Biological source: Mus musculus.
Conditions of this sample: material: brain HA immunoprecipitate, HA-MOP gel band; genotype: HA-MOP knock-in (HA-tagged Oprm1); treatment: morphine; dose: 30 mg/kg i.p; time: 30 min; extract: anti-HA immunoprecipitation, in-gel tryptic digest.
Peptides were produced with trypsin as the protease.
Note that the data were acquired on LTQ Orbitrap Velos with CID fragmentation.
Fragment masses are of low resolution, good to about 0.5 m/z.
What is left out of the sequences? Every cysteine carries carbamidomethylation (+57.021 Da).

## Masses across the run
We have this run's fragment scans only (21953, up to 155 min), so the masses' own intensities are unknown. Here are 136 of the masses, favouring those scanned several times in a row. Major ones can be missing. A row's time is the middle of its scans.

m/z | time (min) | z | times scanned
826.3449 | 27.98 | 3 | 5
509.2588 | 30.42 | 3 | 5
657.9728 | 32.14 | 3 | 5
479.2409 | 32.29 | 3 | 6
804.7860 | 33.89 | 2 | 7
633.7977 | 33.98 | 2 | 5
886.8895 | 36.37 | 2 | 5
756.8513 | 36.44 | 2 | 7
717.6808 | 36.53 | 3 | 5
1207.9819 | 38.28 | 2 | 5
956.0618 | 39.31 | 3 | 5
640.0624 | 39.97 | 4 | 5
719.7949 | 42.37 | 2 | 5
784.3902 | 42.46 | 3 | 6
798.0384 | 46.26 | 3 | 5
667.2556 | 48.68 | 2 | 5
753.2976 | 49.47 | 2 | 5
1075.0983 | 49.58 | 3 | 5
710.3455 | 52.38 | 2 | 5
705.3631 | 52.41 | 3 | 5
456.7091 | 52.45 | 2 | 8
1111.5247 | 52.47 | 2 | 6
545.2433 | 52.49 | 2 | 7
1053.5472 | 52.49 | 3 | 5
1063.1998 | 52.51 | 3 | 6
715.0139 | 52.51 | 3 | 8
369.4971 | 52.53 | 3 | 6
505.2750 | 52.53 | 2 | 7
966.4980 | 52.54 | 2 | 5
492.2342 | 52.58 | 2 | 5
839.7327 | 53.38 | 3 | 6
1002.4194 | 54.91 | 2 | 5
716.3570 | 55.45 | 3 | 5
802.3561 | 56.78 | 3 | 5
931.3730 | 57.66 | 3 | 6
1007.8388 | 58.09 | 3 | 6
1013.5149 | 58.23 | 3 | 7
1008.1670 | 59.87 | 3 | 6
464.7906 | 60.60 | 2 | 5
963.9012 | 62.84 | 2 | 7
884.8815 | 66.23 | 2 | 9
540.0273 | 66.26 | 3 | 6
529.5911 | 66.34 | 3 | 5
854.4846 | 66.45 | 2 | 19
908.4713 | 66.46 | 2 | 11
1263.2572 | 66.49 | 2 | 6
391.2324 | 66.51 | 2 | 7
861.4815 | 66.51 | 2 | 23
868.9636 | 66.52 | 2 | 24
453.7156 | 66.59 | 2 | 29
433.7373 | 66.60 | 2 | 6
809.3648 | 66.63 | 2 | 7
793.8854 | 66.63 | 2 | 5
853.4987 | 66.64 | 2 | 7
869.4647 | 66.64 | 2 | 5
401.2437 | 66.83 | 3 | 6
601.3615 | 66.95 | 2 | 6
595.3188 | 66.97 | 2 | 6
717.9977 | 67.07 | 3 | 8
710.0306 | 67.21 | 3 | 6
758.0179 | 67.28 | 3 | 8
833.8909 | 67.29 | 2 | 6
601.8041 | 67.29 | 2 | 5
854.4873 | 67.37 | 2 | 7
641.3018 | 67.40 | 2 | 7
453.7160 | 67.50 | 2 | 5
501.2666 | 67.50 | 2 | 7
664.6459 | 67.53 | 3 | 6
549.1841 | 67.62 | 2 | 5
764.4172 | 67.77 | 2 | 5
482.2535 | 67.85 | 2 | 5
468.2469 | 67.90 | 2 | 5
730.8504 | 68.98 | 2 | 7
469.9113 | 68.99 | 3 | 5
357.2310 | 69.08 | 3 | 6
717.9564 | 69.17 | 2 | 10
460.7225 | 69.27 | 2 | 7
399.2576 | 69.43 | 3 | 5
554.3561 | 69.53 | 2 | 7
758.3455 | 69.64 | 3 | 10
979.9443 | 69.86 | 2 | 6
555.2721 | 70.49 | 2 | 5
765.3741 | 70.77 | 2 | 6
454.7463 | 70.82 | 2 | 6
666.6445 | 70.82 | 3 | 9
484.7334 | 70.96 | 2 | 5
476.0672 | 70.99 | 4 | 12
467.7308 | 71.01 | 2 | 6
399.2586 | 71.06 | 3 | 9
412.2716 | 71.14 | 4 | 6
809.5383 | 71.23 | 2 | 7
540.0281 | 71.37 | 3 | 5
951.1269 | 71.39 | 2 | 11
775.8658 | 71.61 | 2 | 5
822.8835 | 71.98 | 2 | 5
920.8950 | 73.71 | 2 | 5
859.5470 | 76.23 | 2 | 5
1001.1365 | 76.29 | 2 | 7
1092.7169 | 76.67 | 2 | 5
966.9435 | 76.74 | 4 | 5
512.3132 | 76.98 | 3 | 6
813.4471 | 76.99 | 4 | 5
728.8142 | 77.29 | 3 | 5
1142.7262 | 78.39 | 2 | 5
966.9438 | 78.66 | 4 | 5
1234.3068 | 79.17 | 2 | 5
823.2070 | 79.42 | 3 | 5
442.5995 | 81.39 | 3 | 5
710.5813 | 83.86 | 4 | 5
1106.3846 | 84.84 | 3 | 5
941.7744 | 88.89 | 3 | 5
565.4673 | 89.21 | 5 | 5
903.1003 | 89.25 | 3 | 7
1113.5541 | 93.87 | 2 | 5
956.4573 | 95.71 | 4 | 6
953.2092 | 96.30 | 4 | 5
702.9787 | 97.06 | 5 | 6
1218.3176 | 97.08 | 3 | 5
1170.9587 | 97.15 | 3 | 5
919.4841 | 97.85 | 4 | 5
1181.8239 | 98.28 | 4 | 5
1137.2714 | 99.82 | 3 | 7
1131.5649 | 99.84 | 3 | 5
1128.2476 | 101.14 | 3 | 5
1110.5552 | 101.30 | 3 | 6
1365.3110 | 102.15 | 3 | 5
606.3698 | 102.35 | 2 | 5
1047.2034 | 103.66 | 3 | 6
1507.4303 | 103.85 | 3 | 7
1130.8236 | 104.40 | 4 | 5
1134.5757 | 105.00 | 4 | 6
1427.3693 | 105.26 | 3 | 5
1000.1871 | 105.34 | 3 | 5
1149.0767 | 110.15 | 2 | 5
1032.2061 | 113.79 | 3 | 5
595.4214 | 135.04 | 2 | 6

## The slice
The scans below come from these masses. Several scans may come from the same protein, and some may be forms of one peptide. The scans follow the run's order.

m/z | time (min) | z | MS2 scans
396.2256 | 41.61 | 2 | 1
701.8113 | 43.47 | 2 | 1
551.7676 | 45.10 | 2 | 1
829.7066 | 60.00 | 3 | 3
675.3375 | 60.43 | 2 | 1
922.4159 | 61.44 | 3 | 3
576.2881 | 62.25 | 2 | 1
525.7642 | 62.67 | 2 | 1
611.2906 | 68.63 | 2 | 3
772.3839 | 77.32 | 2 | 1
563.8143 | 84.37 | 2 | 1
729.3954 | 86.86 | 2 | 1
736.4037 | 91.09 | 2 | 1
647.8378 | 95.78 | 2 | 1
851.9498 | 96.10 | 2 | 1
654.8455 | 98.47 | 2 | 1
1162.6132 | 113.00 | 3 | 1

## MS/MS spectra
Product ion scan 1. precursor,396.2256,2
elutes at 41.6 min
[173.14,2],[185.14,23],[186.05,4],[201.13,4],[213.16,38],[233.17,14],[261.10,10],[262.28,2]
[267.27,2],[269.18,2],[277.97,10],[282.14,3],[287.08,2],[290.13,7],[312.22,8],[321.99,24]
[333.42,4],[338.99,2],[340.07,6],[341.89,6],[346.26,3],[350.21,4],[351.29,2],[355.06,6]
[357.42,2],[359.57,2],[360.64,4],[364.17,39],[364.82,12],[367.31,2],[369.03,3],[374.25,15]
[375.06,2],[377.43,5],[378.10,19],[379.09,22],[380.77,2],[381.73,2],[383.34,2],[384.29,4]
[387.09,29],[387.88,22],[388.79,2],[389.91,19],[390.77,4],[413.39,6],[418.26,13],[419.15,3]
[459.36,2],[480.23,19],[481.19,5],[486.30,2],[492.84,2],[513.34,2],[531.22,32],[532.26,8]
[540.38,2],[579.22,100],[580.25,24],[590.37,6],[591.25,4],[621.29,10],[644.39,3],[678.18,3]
Annotation: 185.14 is a2, 213.16 is b2, 312.22 is b3, 321.99 is y2, 379.09 is y3, 387.09 is p-H2O++, 480.23 is y4, 481.19 is y4 iso1, 579.22 is y5, 580.25 is y5 iso1
Top candidate: LVVTGM(+15.99)R, moderate; LVVAM(+15.99)SR, very low
From: Protein zyg-11 homolog B (Zyg11b, Q3UFS0), if the peptide is right

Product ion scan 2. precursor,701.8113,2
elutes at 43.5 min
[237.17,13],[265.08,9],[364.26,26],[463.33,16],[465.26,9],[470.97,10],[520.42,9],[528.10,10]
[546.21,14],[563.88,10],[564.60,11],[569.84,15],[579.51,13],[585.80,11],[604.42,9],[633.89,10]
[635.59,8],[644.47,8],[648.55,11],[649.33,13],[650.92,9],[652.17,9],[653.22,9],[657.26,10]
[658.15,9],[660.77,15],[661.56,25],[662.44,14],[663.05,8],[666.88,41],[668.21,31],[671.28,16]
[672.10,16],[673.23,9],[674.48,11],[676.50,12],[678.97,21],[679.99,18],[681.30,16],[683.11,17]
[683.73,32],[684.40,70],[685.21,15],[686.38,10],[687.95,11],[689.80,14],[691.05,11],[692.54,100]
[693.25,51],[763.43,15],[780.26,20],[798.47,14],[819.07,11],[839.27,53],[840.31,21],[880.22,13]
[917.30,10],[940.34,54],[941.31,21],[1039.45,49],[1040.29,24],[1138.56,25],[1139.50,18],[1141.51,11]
Annotation: 237.17 is a2, 265.08 is b2, 364.26 is b3, 463.33 is y4 or b4, 470.97 is y9++, 520.42 is y5 or y10++, 546.21 is b5-H2O, 569.84 is y11++, 692.54 is p-H2O++, 839.27 is y8, 840.31 is y8 iso1, 940.34 is y9, 941.31 is y9 iso1, 1039.45 is y10, 1040.29 is y10 iso1, 1138.56 is y11, 1139.50 is y11 iso1, 1141.51 is b11
Top candidate: TYVVTGN(+0.98)M(+15.99)GSNDK, low; TYVVTGNM(+15.99)GSN(+0.98)DK, low
From: Desmoglein-1 (DSG1, Q02413, Homo sapiens), a common contaminant

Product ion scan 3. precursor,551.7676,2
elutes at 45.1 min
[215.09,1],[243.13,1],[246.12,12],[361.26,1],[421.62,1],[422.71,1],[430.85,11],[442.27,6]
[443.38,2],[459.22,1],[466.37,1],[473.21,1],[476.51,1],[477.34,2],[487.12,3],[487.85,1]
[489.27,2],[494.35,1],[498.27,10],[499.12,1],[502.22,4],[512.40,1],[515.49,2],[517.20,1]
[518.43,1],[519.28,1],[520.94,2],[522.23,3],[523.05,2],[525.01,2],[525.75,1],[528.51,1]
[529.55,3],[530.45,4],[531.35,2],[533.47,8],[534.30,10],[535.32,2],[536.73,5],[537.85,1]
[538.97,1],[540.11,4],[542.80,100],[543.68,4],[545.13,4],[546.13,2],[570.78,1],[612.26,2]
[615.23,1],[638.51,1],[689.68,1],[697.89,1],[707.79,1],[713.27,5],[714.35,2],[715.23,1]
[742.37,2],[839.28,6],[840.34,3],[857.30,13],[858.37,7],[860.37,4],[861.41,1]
Annotation: 246.12 is y2, 430.85 is y7++, 487.12 is y8++, 498.27 is y4, 499.12 is y4 iso1, 542.80 is p-H2O++, 612.26 is y5, 713.27 is y6, 839.28 is b7-H2O, 857.30 is b7, 858.37 is b7 iso1, 860.37 is y7, 861.41 is y7 iso1
Top candidate: ELFTNHDAR, very high
From: Breast cancer anti-estrogen resistance protein 3 homolog (Bcar3, Q9QZK2)

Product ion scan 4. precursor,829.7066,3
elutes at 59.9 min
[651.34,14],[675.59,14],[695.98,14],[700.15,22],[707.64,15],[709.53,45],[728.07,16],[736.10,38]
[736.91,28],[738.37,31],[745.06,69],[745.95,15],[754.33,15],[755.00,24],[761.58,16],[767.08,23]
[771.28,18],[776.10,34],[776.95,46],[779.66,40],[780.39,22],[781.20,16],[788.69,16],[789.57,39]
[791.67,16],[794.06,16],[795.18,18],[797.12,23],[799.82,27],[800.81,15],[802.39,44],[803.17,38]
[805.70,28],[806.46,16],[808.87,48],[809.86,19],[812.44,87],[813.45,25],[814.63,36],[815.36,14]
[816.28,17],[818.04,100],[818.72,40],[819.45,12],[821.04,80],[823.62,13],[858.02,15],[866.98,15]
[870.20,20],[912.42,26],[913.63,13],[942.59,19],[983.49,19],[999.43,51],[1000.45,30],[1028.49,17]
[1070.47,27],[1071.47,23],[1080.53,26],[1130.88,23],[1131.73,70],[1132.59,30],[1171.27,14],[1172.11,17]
Annotation: 709.53 is b11++, 745.06 is b12++, 942.59 is y7 or b7, 999.43 is y8, 1000.45 is y8 iso1, 1070.47 is y9
Top candidate: YQTKYEEM(+15.99)QVTAGQHCDNLR, low

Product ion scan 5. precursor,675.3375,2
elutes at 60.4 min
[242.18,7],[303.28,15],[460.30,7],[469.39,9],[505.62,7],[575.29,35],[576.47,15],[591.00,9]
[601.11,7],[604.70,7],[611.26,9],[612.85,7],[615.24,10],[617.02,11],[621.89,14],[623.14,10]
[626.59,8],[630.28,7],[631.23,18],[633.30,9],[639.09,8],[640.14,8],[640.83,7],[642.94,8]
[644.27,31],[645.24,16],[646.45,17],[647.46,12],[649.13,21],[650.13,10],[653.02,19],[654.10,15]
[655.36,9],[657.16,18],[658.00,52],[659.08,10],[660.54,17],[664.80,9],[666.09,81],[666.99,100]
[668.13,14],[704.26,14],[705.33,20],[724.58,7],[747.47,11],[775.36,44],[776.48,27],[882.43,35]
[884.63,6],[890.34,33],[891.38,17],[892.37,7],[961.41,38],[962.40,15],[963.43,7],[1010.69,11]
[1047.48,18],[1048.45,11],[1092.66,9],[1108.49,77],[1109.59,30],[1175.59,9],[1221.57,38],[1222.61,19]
Annotation: 242.18 is b2, 303.28 is y2, 460.30 is b4, 575.29 is y4 or b5, 611.26 is y10++, 646.45 is b6, 666.09 is p-H2O++, 704.26 is y5, 775.36 is y6, 776.48 is y6 iso1, 890.34 is y7, 891.38 is y7 iso1, 961.41 is y8, 962.40 is y8 iso1, 1047.48 is b9, 1048.45 is b9 iso1, 1108.49 is y9, 1109.59 is y9 iso1, 1175.59 is b10, 1221.57 is y10, 1222.61 is y10 iso1
Top candidate: KLFADAEE(+14.02)EQR, very low; KLFADAEEE(+14.02)QR, very low; KLFADAE(+14.02)EEQR, very low
From: Vesicle-fusing ATPase (Nsf, P46460)

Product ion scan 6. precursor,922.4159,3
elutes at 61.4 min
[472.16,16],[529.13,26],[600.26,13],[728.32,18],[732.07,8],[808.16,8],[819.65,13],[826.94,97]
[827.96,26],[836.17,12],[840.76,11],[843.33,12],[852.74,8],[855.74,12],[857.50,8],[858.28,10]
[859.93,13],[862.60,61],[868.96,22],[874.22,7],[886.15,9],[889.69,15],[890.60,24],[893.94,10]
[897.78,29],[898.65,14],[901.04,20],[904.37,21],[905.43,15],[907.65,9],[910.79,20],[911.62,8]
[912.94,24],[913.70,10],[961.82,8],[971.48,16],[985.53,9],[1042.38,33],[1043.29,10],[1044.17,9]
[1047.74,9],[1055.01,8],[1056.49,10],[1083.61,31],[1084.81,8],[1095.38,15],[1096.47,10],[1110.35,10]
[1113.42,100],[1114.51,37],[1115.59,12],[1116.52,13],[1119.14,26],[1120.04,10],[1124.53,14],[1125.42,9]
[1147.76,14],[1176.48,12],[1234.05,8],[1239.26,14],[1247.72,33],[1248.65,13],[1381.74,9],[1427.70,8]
Annotation: 472.16 is y4, 529.13 is b6 or y5, 600.26 is y6, 728.32 is y8, 826.94 is y19++ or b20++, 843.33 is b10, 857.50 is y9, 862.60 is y20++, 897.78 is y21++, 961.82 is y23++, 971.48 is b12, 985.53 is y11, 1042.38 is b13, 1043.29 is b13 iso1, 1055.01 is y25++, 1056.49 is y12, 1083.61 is y26++ or b27++, 1095.38 is b14-H2O or y13-H2O, 1113.42 is y13 or b14, 1119.14 is y27++ or b28++, 1147.76 is b29++, 1176.48 is b30++, 1247.72 is b31++
Top candidate: DEAAAAAGGEGAAAPGEQAGGAGAEGAAGGE(+14.02)PR, very low
From: Myristoylated alanine-rich C-kinase substrate (Marcks, P26645), if the peptide is right

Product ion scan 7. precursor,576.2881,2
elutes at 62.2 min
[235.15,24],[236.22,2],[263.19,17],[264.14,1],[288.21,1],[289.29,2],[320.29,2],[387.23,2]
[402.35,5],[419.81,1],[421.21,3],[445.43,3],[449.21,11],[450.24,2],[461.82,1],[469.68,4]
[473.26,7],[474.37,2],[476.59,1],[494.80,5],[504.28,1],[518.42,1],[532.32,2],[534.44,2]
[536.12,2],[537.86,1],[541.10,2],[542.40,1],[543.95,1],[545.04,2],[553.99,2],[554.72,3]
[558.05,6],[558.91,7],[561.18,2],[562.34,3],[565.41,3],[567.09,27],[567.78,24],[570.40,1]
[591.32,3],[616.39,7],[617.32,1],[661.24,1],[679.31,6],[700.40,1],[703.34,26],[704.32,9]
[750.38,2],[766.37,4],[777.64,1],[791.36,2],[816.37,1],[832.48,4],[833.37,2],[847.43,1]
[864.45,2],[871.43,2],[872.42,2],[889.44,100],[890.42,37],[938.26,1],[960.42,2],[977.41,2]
Annotation: 235.15 is a2, 263.19 is b2, 402.35 is y3, 421.21 is a4, 445.43 is y8++, 449.21 is b4, 450.24 is b4 iso1, 473.26 is y4, 474.37 is y4 iso1, 494.80 is y9++, 536.12 is b5, 567.09 is p-H2O++, 616.39 is y5, 617.32 is y5 iso1, 679.31 is b6, 703.34 is y6, 704.32 is y6 iso1, 832.48 is y7, 833.37 is y7 iso1, 889.44 is y8, 890.42 is y8 iso1, 977.41 is b9
Top candidate: YVGESE(+14.02)ANIR, high
From: Vesicle-fusing ATPase (Nsf, P46460)

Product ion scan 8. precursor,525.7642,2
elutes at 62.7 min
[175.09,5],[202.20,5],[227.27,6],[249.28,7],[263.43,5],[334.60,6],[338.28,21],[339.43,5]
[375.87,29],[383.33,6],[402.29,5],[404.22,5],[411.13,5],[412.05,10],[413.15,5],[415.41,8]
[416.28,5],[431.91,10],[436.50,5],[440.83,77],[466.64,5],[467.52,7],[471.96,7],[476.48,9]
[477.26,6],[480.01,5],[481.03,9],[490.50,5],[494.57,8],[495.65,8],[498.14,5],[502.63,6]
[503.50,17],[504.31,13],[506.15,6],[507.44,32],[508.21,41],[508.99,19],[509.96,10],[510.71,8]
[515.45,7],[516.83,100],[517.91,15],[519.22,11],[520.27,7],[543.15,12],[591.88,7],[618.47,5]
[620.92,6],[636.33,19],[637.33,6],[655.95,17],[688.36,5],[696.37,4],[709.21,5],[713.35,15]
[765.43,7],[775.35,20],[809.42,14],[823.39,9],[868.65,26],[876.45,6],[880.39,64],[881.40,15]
Annotation: 175.09 is y1, 338.28 is y2, 440.83 is y7++, 508.21 is y4, 516.83 is p-H2O++, 543.15 is b5, 636.33 is y5, 637.33 is y5 iso1, 696.37 is b7-NH3, 713.35 is b7, 765.43 is y6, 876.45 is b8, 880.39 is y7, 881.40 is y7 iso1
Top candidate: GIN(+0.98)EQGLYR, very high
From: Rho GTPase-activating protein 26 (Arhgap26, Q6ZQ82)

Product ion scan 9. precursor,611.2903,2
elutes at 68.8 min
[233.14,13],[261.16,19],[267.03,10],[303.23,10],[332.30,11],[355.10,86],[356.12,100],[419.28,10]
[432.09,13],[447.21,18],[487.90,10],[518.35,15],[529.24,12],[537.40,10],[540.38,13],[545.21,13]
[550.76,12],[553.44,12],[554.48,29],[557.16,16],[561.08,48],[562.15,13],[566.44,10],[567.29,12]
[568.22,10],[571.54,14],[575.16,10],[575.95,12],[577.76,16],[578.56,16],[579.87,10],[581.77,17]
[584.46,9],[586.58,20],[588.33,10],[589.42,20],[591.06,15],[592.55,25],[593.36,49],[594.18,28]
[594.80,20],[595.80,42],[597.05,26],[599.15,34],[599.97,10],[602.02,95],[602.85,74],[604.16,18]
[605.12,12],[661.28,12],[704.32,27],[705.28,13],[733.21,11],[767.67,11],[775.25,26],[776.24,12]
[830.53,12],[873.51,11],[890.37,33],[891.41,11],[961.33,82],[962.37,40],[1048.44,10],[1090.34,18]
Annotation: 233.14 is a2, 261.16 is b2, 303.23 is y2, 332.30 is b3, 419.28 is a4, 432.09 is y3, 447.21 is b4, 518.35 is b5, 561.08 is y4, 562.15 is y4 iso1, 602.02 is p-H2O++, 661.28 is b6, 704.32 is y5, 705.28 is y5 iso1, 775.25 is y6, 776.24 is y6 iso1, 890.37 is y7, 891.41 is y7 iso1, 961.33 is y8, 962.37 is y8 iso1
Top candidate: LFADAE(+14.02)EEQR, moderate; LFADAEE(+14.02)EQR, very low
From: Vesicle-fusing ATPase (Nsf, P46460)

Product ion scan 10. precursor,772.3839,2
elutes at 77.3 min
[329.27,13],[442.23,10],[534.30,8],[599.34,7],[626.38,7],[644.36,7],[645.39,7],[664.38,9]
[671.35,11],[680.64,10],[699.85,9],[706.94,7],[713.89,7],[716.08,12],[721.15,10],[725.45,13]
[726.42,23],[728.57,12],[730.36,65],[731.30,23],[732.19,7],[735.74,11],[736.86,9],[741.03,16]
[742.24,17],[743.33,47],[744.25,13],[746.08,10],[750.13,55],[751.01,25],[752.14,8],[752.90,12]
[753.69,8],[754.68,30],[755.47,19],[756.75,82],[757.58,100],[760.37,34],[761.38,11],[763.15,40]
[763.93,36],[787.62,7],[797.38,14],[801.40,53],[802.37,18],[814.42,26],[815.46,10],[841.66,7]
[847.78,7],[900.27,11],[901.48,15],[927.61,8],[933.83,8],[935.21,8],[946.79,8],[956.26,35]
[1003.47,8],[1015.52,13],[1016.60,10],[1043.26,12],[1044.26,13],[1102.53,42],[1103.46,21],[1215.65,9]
Annotation: 329.27 is b3, 442.23 is b4, 534.30 is y4, 599.34 is y11-H2O++, 626.38 is b6-H2O, 644.36 is b6, 726.42 is b7-NH3, 730.36 is y6, 731.30 is y6 iso1, 743.33 is b7, 744.25 is b7 iso1, 763.15 is p-H2O++, 797.38 is b8-NH3, 801.40 is y7, 802.37 is y7 iso1, 814.42 is b8, 815.46 is b8 iso1, 1015.52 is y9, 1016.60 is y9 iso1, 1102.53 is y10, 1103.46 is y10 iso1, 1215.65 is y11
Top candidate: NAE(+14.02)ISDVAPVEETR, high
From: Guanine nucleotide-binding protein-like 3 (Gnl3, Q8CI11)

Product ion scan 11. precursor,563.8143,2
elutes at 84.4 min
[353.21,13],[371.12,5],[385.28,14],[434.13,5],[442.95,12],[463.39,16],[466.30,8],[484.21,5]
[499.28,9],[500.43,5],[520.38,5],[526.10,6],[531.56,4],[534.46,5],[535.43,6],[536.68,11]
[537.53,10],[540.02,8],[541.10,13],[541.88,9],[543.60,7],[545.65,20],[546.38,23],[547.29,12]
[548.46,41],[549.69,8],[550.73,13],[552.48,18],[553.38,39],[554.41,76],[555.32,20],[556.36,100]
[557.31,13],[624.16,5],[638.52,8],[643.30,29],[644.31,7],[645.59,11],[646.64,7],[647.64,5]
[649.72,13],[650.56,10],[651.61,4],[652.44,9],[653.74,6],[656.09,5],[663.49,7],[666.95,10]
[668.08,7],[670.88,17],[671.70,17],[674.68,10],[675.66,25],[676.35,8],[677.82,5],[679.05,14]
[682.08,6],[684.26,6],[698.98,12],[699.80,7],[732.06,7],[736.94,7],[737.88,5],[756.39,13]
Annotation: 353.21 is b3-H2O, 371.12 is b3, 385.28 is y3, 442.95 is y8++, 466.30 is b4-H2O, 484.21 is b4, 499.28 is y4, 553.38 is b5-H2O, 556.36 is y5, 557.31 is y5 iso1, 643.30 is y6, 644.31 is y6 iso1, 756.39 is y7
Top candidate: ELQLSGNPLR, very high
From: Chondroadherin-like protein (Chadl, E9Q7T7)

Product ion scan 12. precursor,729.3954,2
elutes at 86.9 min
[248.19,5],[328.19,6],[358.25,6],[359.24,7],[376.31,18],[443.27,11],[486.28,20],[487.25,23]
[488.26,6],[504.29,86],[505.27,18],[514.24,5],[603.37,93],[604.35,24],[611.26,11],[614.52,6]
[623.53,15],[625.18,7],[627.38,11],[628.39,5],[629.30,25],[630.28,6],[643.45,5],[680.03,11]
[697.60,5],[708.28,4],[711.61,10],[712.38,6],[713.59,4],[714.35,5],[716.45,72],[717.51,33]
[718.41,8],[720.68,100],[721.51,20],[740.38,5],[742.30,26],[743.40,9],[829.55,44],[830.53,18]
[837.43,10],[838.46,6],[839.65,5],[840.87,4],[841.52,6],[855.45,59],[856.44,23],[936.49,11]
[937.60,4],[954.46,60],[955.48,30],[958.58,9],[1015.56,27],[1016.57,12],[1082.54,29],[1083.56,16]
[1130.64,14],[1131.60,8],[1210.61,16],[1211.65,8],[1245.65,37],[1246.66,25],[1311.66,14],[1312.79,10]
Annotation: 248.19 is y2, 328.19 is b3, 358.25 is y3-H2O, 359.24 is y3-NH3, 376.31 is y3, 443.27 is b4, 486.28 is y4-H2O, 487.25 is y4-NH3, 488.26 is y4-NH3 iso1, 504.29 is y4, 505.27 is y4 iso1, 603.37 is y5, 604.35 is y5 iso1, 611.26 is b6-H2O, 614.52 is y11-H2O++, 623.53 is y11++, 629.30 is b6, 630.28 is b6 iso1, 680.03 is y12++, 714.35 is a7, 716.45 is y6, 717.51 is y6 iso1, 720.68 is p-H2O++, 742.30 is b7, 743.40 is b7 iso1, 829.55 is y7, 830.53 is y7 iso1, 837.43 is b8-H2O, 855.45 is b8, 856.44 is b8 iso1, 936.49 is b9-H2O, 937.60 is b9-H2O iso1, 954.46 is b9, 955.48 is b9 iso1, 958.58 is y8, 1015.56 is y9, 1016.57 is y9 iso1, 1082.54 is b10, 1083.56 is b10 iso1, 1130.64 is y10, 1131.60 is y10 iso1, 1210.61 is b11, 1211.65 is b11 iso1, 1245.65 is y11, 1246.66 is y11 iso1, 1311.66 is b12, 1312.79 is b12 iso1
Top candidate: VLDDGELLVQQTK, very high
From: Vesicle-fusing ATPase (Nsf, P46460)

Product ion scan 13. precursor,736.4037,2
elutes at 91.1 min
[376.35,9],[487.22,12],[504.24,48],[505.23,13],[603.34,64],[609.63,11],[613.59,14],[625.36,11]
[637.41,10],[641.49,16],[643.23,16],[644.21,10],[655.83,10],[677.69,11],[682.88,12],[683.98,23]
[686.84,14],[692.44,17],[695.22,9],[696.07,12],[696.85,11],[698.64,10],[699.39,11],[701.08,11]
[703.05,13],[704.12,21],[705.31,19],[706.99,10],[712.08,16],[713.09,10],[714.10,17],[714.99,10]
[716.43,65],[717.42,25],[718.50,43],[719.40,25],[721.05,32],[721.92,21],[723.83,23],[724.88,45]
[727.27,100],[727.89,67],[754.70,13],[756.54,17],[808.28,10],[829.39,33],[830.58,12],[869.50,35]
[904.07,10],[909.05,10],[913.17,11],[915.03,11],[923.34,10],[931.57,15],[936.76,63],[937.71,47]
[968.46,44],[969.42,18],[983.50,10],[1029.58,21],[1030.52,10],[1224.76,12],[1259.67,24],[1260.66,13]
Against scan 12, this peptide measures about 14.02 Da heavier. Shared peaks include that scan's y3, y4, y5, y6 and y7. Shifted by that mass: scan 12's b6 to 643.23, b8 to 869.50, b9 to 968.46, b11 to 1224.76, y9 to 1029.58.
Annotation: 376.35 is y3, 487.22 is y4-NH3, 504.24 is y4, 505.23 is y4 iso1, 603.34 is y5, 625.36 is b6-H2O, 643.23 is b6, 686.84 is y12++, 699.39 is y6-NH3, 716.43 is y6, 717.42 is y6 iso1, 727.27 is p-H2O++, 829.39 is y7, 830.58 is y7 iso1, 869.50 is b8, 968.46 is b9, 969.42 is b9 iso1, 1029.58 is y9, 1030.52 is y9 iso1, 1224.76 is b11, 1259.67 is y11, 1260.66 is y11 iso1
Top candidate: VLDDGE(+14.02)LLVQQTK, moderate
From: Vesicle-fusing ATPase (Nsf, P46460), if the peptide is right

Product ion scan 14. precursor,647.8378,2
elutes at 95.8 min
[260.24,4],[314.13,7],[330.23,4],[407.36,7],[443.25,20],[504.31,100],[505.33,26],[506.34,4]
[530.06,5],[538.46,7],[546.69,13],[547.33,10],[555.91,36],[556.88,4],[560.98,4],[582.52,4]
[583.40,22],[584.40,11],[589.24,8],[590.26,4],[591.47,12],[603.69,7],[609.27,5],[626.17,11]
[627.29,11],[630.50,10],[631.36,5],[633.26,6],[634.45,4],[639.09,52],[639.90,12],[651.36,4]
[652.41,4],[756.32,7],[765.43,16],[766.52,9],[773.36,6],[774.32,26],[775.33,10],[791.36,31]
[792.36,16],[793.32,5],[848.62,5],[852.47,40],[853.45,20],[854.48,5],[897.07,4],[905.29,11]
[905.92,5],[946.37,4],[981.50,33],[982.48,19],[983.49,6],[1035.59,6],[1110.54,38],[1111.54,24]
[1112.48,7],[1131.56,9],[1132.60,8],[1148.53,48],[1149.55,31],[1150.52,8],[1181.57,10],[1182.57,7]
Annotation: 260.24 is y2, 314.13 is b3, 407.36 is y3, 443.25 is b4, 504.31 is y4, 505.33 is y4 iso1, 555.91 is y9++, 591.47 is y10++, 627.29 is b6-NH3, 639.09 is p-H2O++, 651.36 is y5, 765.43 is y6, 766.52 is y6 iso1, 773.36 is b7-H2O, 774.32 is b7-NH3, 775.33 is b7-NH3 iso1, 791.36 is b7, 792.36 is b7 iso1, 852.47 is y7, 853.45 is y7 iso1, 981.50 is y8, 982.48 is y8 iso1, 1035.59 is b9, 1110.54 is y9, 1111.54 is y9 iso1, 1131.56 is b10-NH3, 1132.60 is b10-NH3 iso1, 1148.53 is b10, 1149.55 is b10 iso1, 1181.57 is y10, 1182.57 is y10 iso1
Top candidate: IAEESNFPFIK, very high
From: Vesicle-fusing ATPase (Nsf, P46460)

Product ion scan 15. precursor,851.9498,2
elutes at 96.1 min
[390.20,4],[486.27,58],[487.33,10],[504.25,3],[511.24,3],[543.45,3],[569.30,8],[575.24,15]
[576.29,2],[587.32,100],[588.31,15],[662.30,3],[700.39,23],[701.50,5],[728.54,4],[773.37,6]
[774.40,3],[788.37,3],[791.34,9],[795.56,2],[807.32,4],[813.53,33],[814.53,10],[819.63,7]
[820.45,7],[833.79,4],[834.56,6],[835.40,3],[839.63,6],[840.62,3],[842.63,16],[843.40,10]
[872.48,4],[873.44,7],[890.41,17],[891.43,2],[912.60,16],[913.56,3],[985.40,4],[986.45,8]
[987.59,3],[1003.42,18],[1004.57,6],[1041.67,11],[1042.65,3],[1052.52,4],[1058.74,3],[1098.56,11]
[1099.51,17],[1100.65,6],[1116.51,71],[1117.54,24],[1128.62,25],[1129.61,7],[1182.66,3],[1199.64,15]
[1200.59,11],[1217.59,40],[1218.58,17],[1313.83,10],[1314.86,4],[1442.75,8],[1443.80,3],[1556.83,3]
Annotation: 390.20 is b3, 486.27 is y4, 487.33 is y4 iso1, 504.25 is b4, 569.30 is y5-H2O, 575.24 is b5, 576.29 is b5 iso1, 587.32 is y5, 588.31 is y5 iso1, 662.30 is b6, 700.39 is y6, 701.50 is y6 iso1, 773.37 is b7-H2O, 791.34 is b7, 795.56 is y7-H2O, 813.53 is y7, 814.53 is y7 iso1, 872.48 is b8-H2O, 873.44 is b8-NH3, 890.41 is b8, 891.43 is b8 iso1, 912.60 is y8, 913.56 is y8 iso1, 985.40 is b9-H2O, 986.45 is b9-NH3, 987.59 is b9-NH3 iso1, 1003.42 is b9, 1004.57 is b9 iso1, 1041.67 is y9, 1042.65 is y9 iso1, 1098.56 is b10-H2O, 1099.51 is b10-NH3, 1100.65 is b10-NH3 iso1, 1116.51 is b10, 1117.54 is b10 iso1, 1128.62 is y10, 1129.61 is y10 iso1, 1182.66 is y11-NH3, 1199.64 is y11, 1217.59 is b11, 1218.58 is b11 iso1, 1313.83 is y12, 1314.86 is y12 iso1, 1442.75 is y13, 1443.80 is y13 iso1, 1556.83 is b14
Top candidate: M(+15.99)IENASEVLITPLEK, very high
From: Rho GTPase-activating protein 26 (Arhgap26, Q6ZQ82)

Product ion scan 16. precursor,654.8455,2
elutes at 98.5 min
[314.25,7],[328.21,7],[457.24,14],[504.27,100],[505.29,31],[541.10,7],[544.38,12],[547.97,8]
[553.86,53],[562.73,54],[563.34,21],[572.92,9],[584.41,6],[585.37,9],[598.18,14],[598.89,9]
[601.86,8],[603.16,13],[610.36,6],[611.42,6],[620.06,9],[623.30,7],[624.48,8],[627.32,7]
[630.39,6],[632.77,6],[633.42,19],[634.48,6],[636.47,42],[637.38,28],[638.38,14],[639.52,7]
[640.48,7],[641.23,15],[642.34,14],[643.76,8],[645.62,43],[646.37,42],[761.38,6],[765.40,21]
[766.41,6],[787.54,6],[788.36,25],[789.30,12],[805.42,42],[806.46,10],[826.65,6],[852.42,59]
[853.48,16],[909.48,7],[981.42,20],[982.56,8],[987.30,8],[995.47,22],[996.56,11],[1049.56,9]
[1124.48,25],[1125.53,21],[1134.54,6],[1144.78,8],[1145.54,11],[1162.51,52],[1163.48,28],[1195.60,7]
Annotation: 328.21 is b3, 457.24 is b4, 504.27 is y4, 505.29 is y4 iso1, 553.86 is y9-H2O++, 562.73 is y9++, 598.18 is y10++, 641.23 is b6-NH3, 645.62 is p-H2O++, 765.40 is y6, 766.41 is y6 iso1, 788.36 is b7-NH3, 789.30 is b7-NH3 iso1, 805.42 is b7, 806.46 is b7 iso1, 852.42 is y7, 853.48 is y7 iso1, 981.42 is y8, 982.56 is y8 iso1, 1049.56 is b9, 1124.48 is y9, 1125.53 is y9 iso1, 1134.54 is a10, 1145.54 is b10-NH3, 1162.51 is b10, 1163.48 is b10 iso1, 1195.60 is y10
Top candidate: IAE(+14.02)ESNFPFIK, low; IAEE(+14.02)SNFPFIK, low
From: Vesicle-fusing ATPase (Nsf, P46460)

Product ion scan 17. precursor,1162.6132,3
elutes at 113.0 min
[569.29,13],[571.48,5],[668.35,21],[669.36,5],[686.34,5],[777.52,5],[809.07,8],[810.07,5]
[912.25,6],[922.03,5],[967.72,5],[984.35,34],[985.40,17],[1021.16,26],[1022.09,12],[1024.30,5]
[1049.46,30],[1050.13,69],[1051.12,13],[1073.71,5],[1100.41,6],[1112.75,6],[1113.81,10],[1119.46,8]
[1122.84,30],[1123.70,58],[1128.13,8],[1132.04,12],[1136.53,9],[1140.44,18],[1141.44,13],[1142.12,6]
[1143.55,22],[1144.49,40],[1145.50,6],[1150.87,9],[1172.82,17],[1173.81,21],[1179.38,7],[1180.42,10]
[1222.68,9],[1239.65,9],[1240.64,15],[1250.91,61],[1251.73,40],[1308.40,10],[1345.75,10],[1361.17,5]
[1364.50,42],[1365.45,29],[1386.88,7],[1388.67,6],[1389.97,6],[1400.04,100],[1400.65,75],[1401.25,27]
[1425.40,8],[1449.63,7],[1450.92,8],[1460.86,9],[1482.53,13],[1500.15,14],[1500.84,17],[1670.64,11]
Annotation: 777.52 is y7, 922.03 is y16++, 1021.16 is y18++, 1024.30 is b10-H2O, 1049.46 is y19++, 1122.84 is y20++, 1172.82 is y21++, 1240.64 is b12, 1250.91 is y23++, 1345.75 is b25-H2O++ or y12-H2O, 1364.50 is y25++, 1400.04 is y26++, 1460.86 is y13, 1482.53 is b28++, 1500.15 is y28++
Top candidate: QNLMTVANLGVVFGPTLLRPQEETVAAIM(+15.99)DIK picked at isotope +1, low
From: Rho GTPase-activating protein 26 (Arhgap26, Q6ZQ82), if the peptide is right

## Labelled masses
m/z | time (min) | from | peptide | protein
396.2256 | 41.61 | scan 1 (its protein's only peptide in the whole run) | LVVTGM(+15.99)R (uncertain) | Zyg11b, if the peptide is right (rests on one peptide)
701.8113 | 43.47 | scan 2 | TYVVTGN(+0.98)M(+15.99)GSNDK (site uncertain) | DSG1 of Homo sapiens, a contaminant
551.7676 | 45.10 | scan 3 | ELFTNHDAR | Bcar3
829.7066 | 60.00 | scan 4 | YQTKYEEM(+15.99)QVTAGQHCDNLR (only a guess) | -
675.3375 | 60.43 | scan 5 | KLFADAEE(+14.02)EQR (site uncertain) | Nsf
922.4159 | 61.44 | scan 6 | DEAAAAAGGEGAAAPGEQAGGAGAEGAAGGE(+14.02)PR (only a guess) | Marcks, if the peptide is right
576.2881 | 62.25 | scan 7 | YVGESE(+14.02)ANIR | Nsf
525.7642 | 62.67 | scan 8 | GIN(+0.98)EQGLYR | Arhgap26
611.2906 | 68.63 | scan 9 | LFADAE(+14.02)EEQR (site uncertain) | Nsf
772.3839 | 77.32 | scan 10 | NAE(+14.02)ISDVAPVEETR | Gnl3
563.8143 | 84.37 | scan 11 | ELQLSGNPLR | Chadl
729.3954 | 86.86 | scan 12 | VLDDGELLVQQTK | Nsf
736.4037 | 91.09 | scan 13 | VLDDGE(+14.02)LLVQQTK (uncertain) | Nsf, if the peptide is right
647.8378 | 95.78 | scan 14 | IAEESNFPFIK | Nsf
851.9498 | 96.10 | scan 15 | M(+15.99)IENASEVLITPLEK | Arhgap26
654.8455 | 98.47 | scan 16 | IAE(+14.02)ESNFPFIK (site uncertain) | Nsf
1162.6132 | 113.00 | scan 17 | QNLMTVANLGVVFGPTLLRPQEETVAAIM(+15.99)DIK picked at isotope +1 (uncertain) | Arhgap26, if the peptide is right

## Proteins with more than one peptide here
- Scans 5, 7, 9, 12, 14 and 16: 5 peptides of Vesicle-fusing ATPase (Nsf, P46460). These scans cover residues 294-314, 517-529 and 556-566 of its 744 residues. Scan 13 may belong here too.
- Scans 8 and 15: 2 peptides of Rho GTPase-activating protein 26 (Arhgap26, Q6ZQ82). These scans cover residues 104-118 and 404-412 of its 814 residues. Scan 17 may belong here too.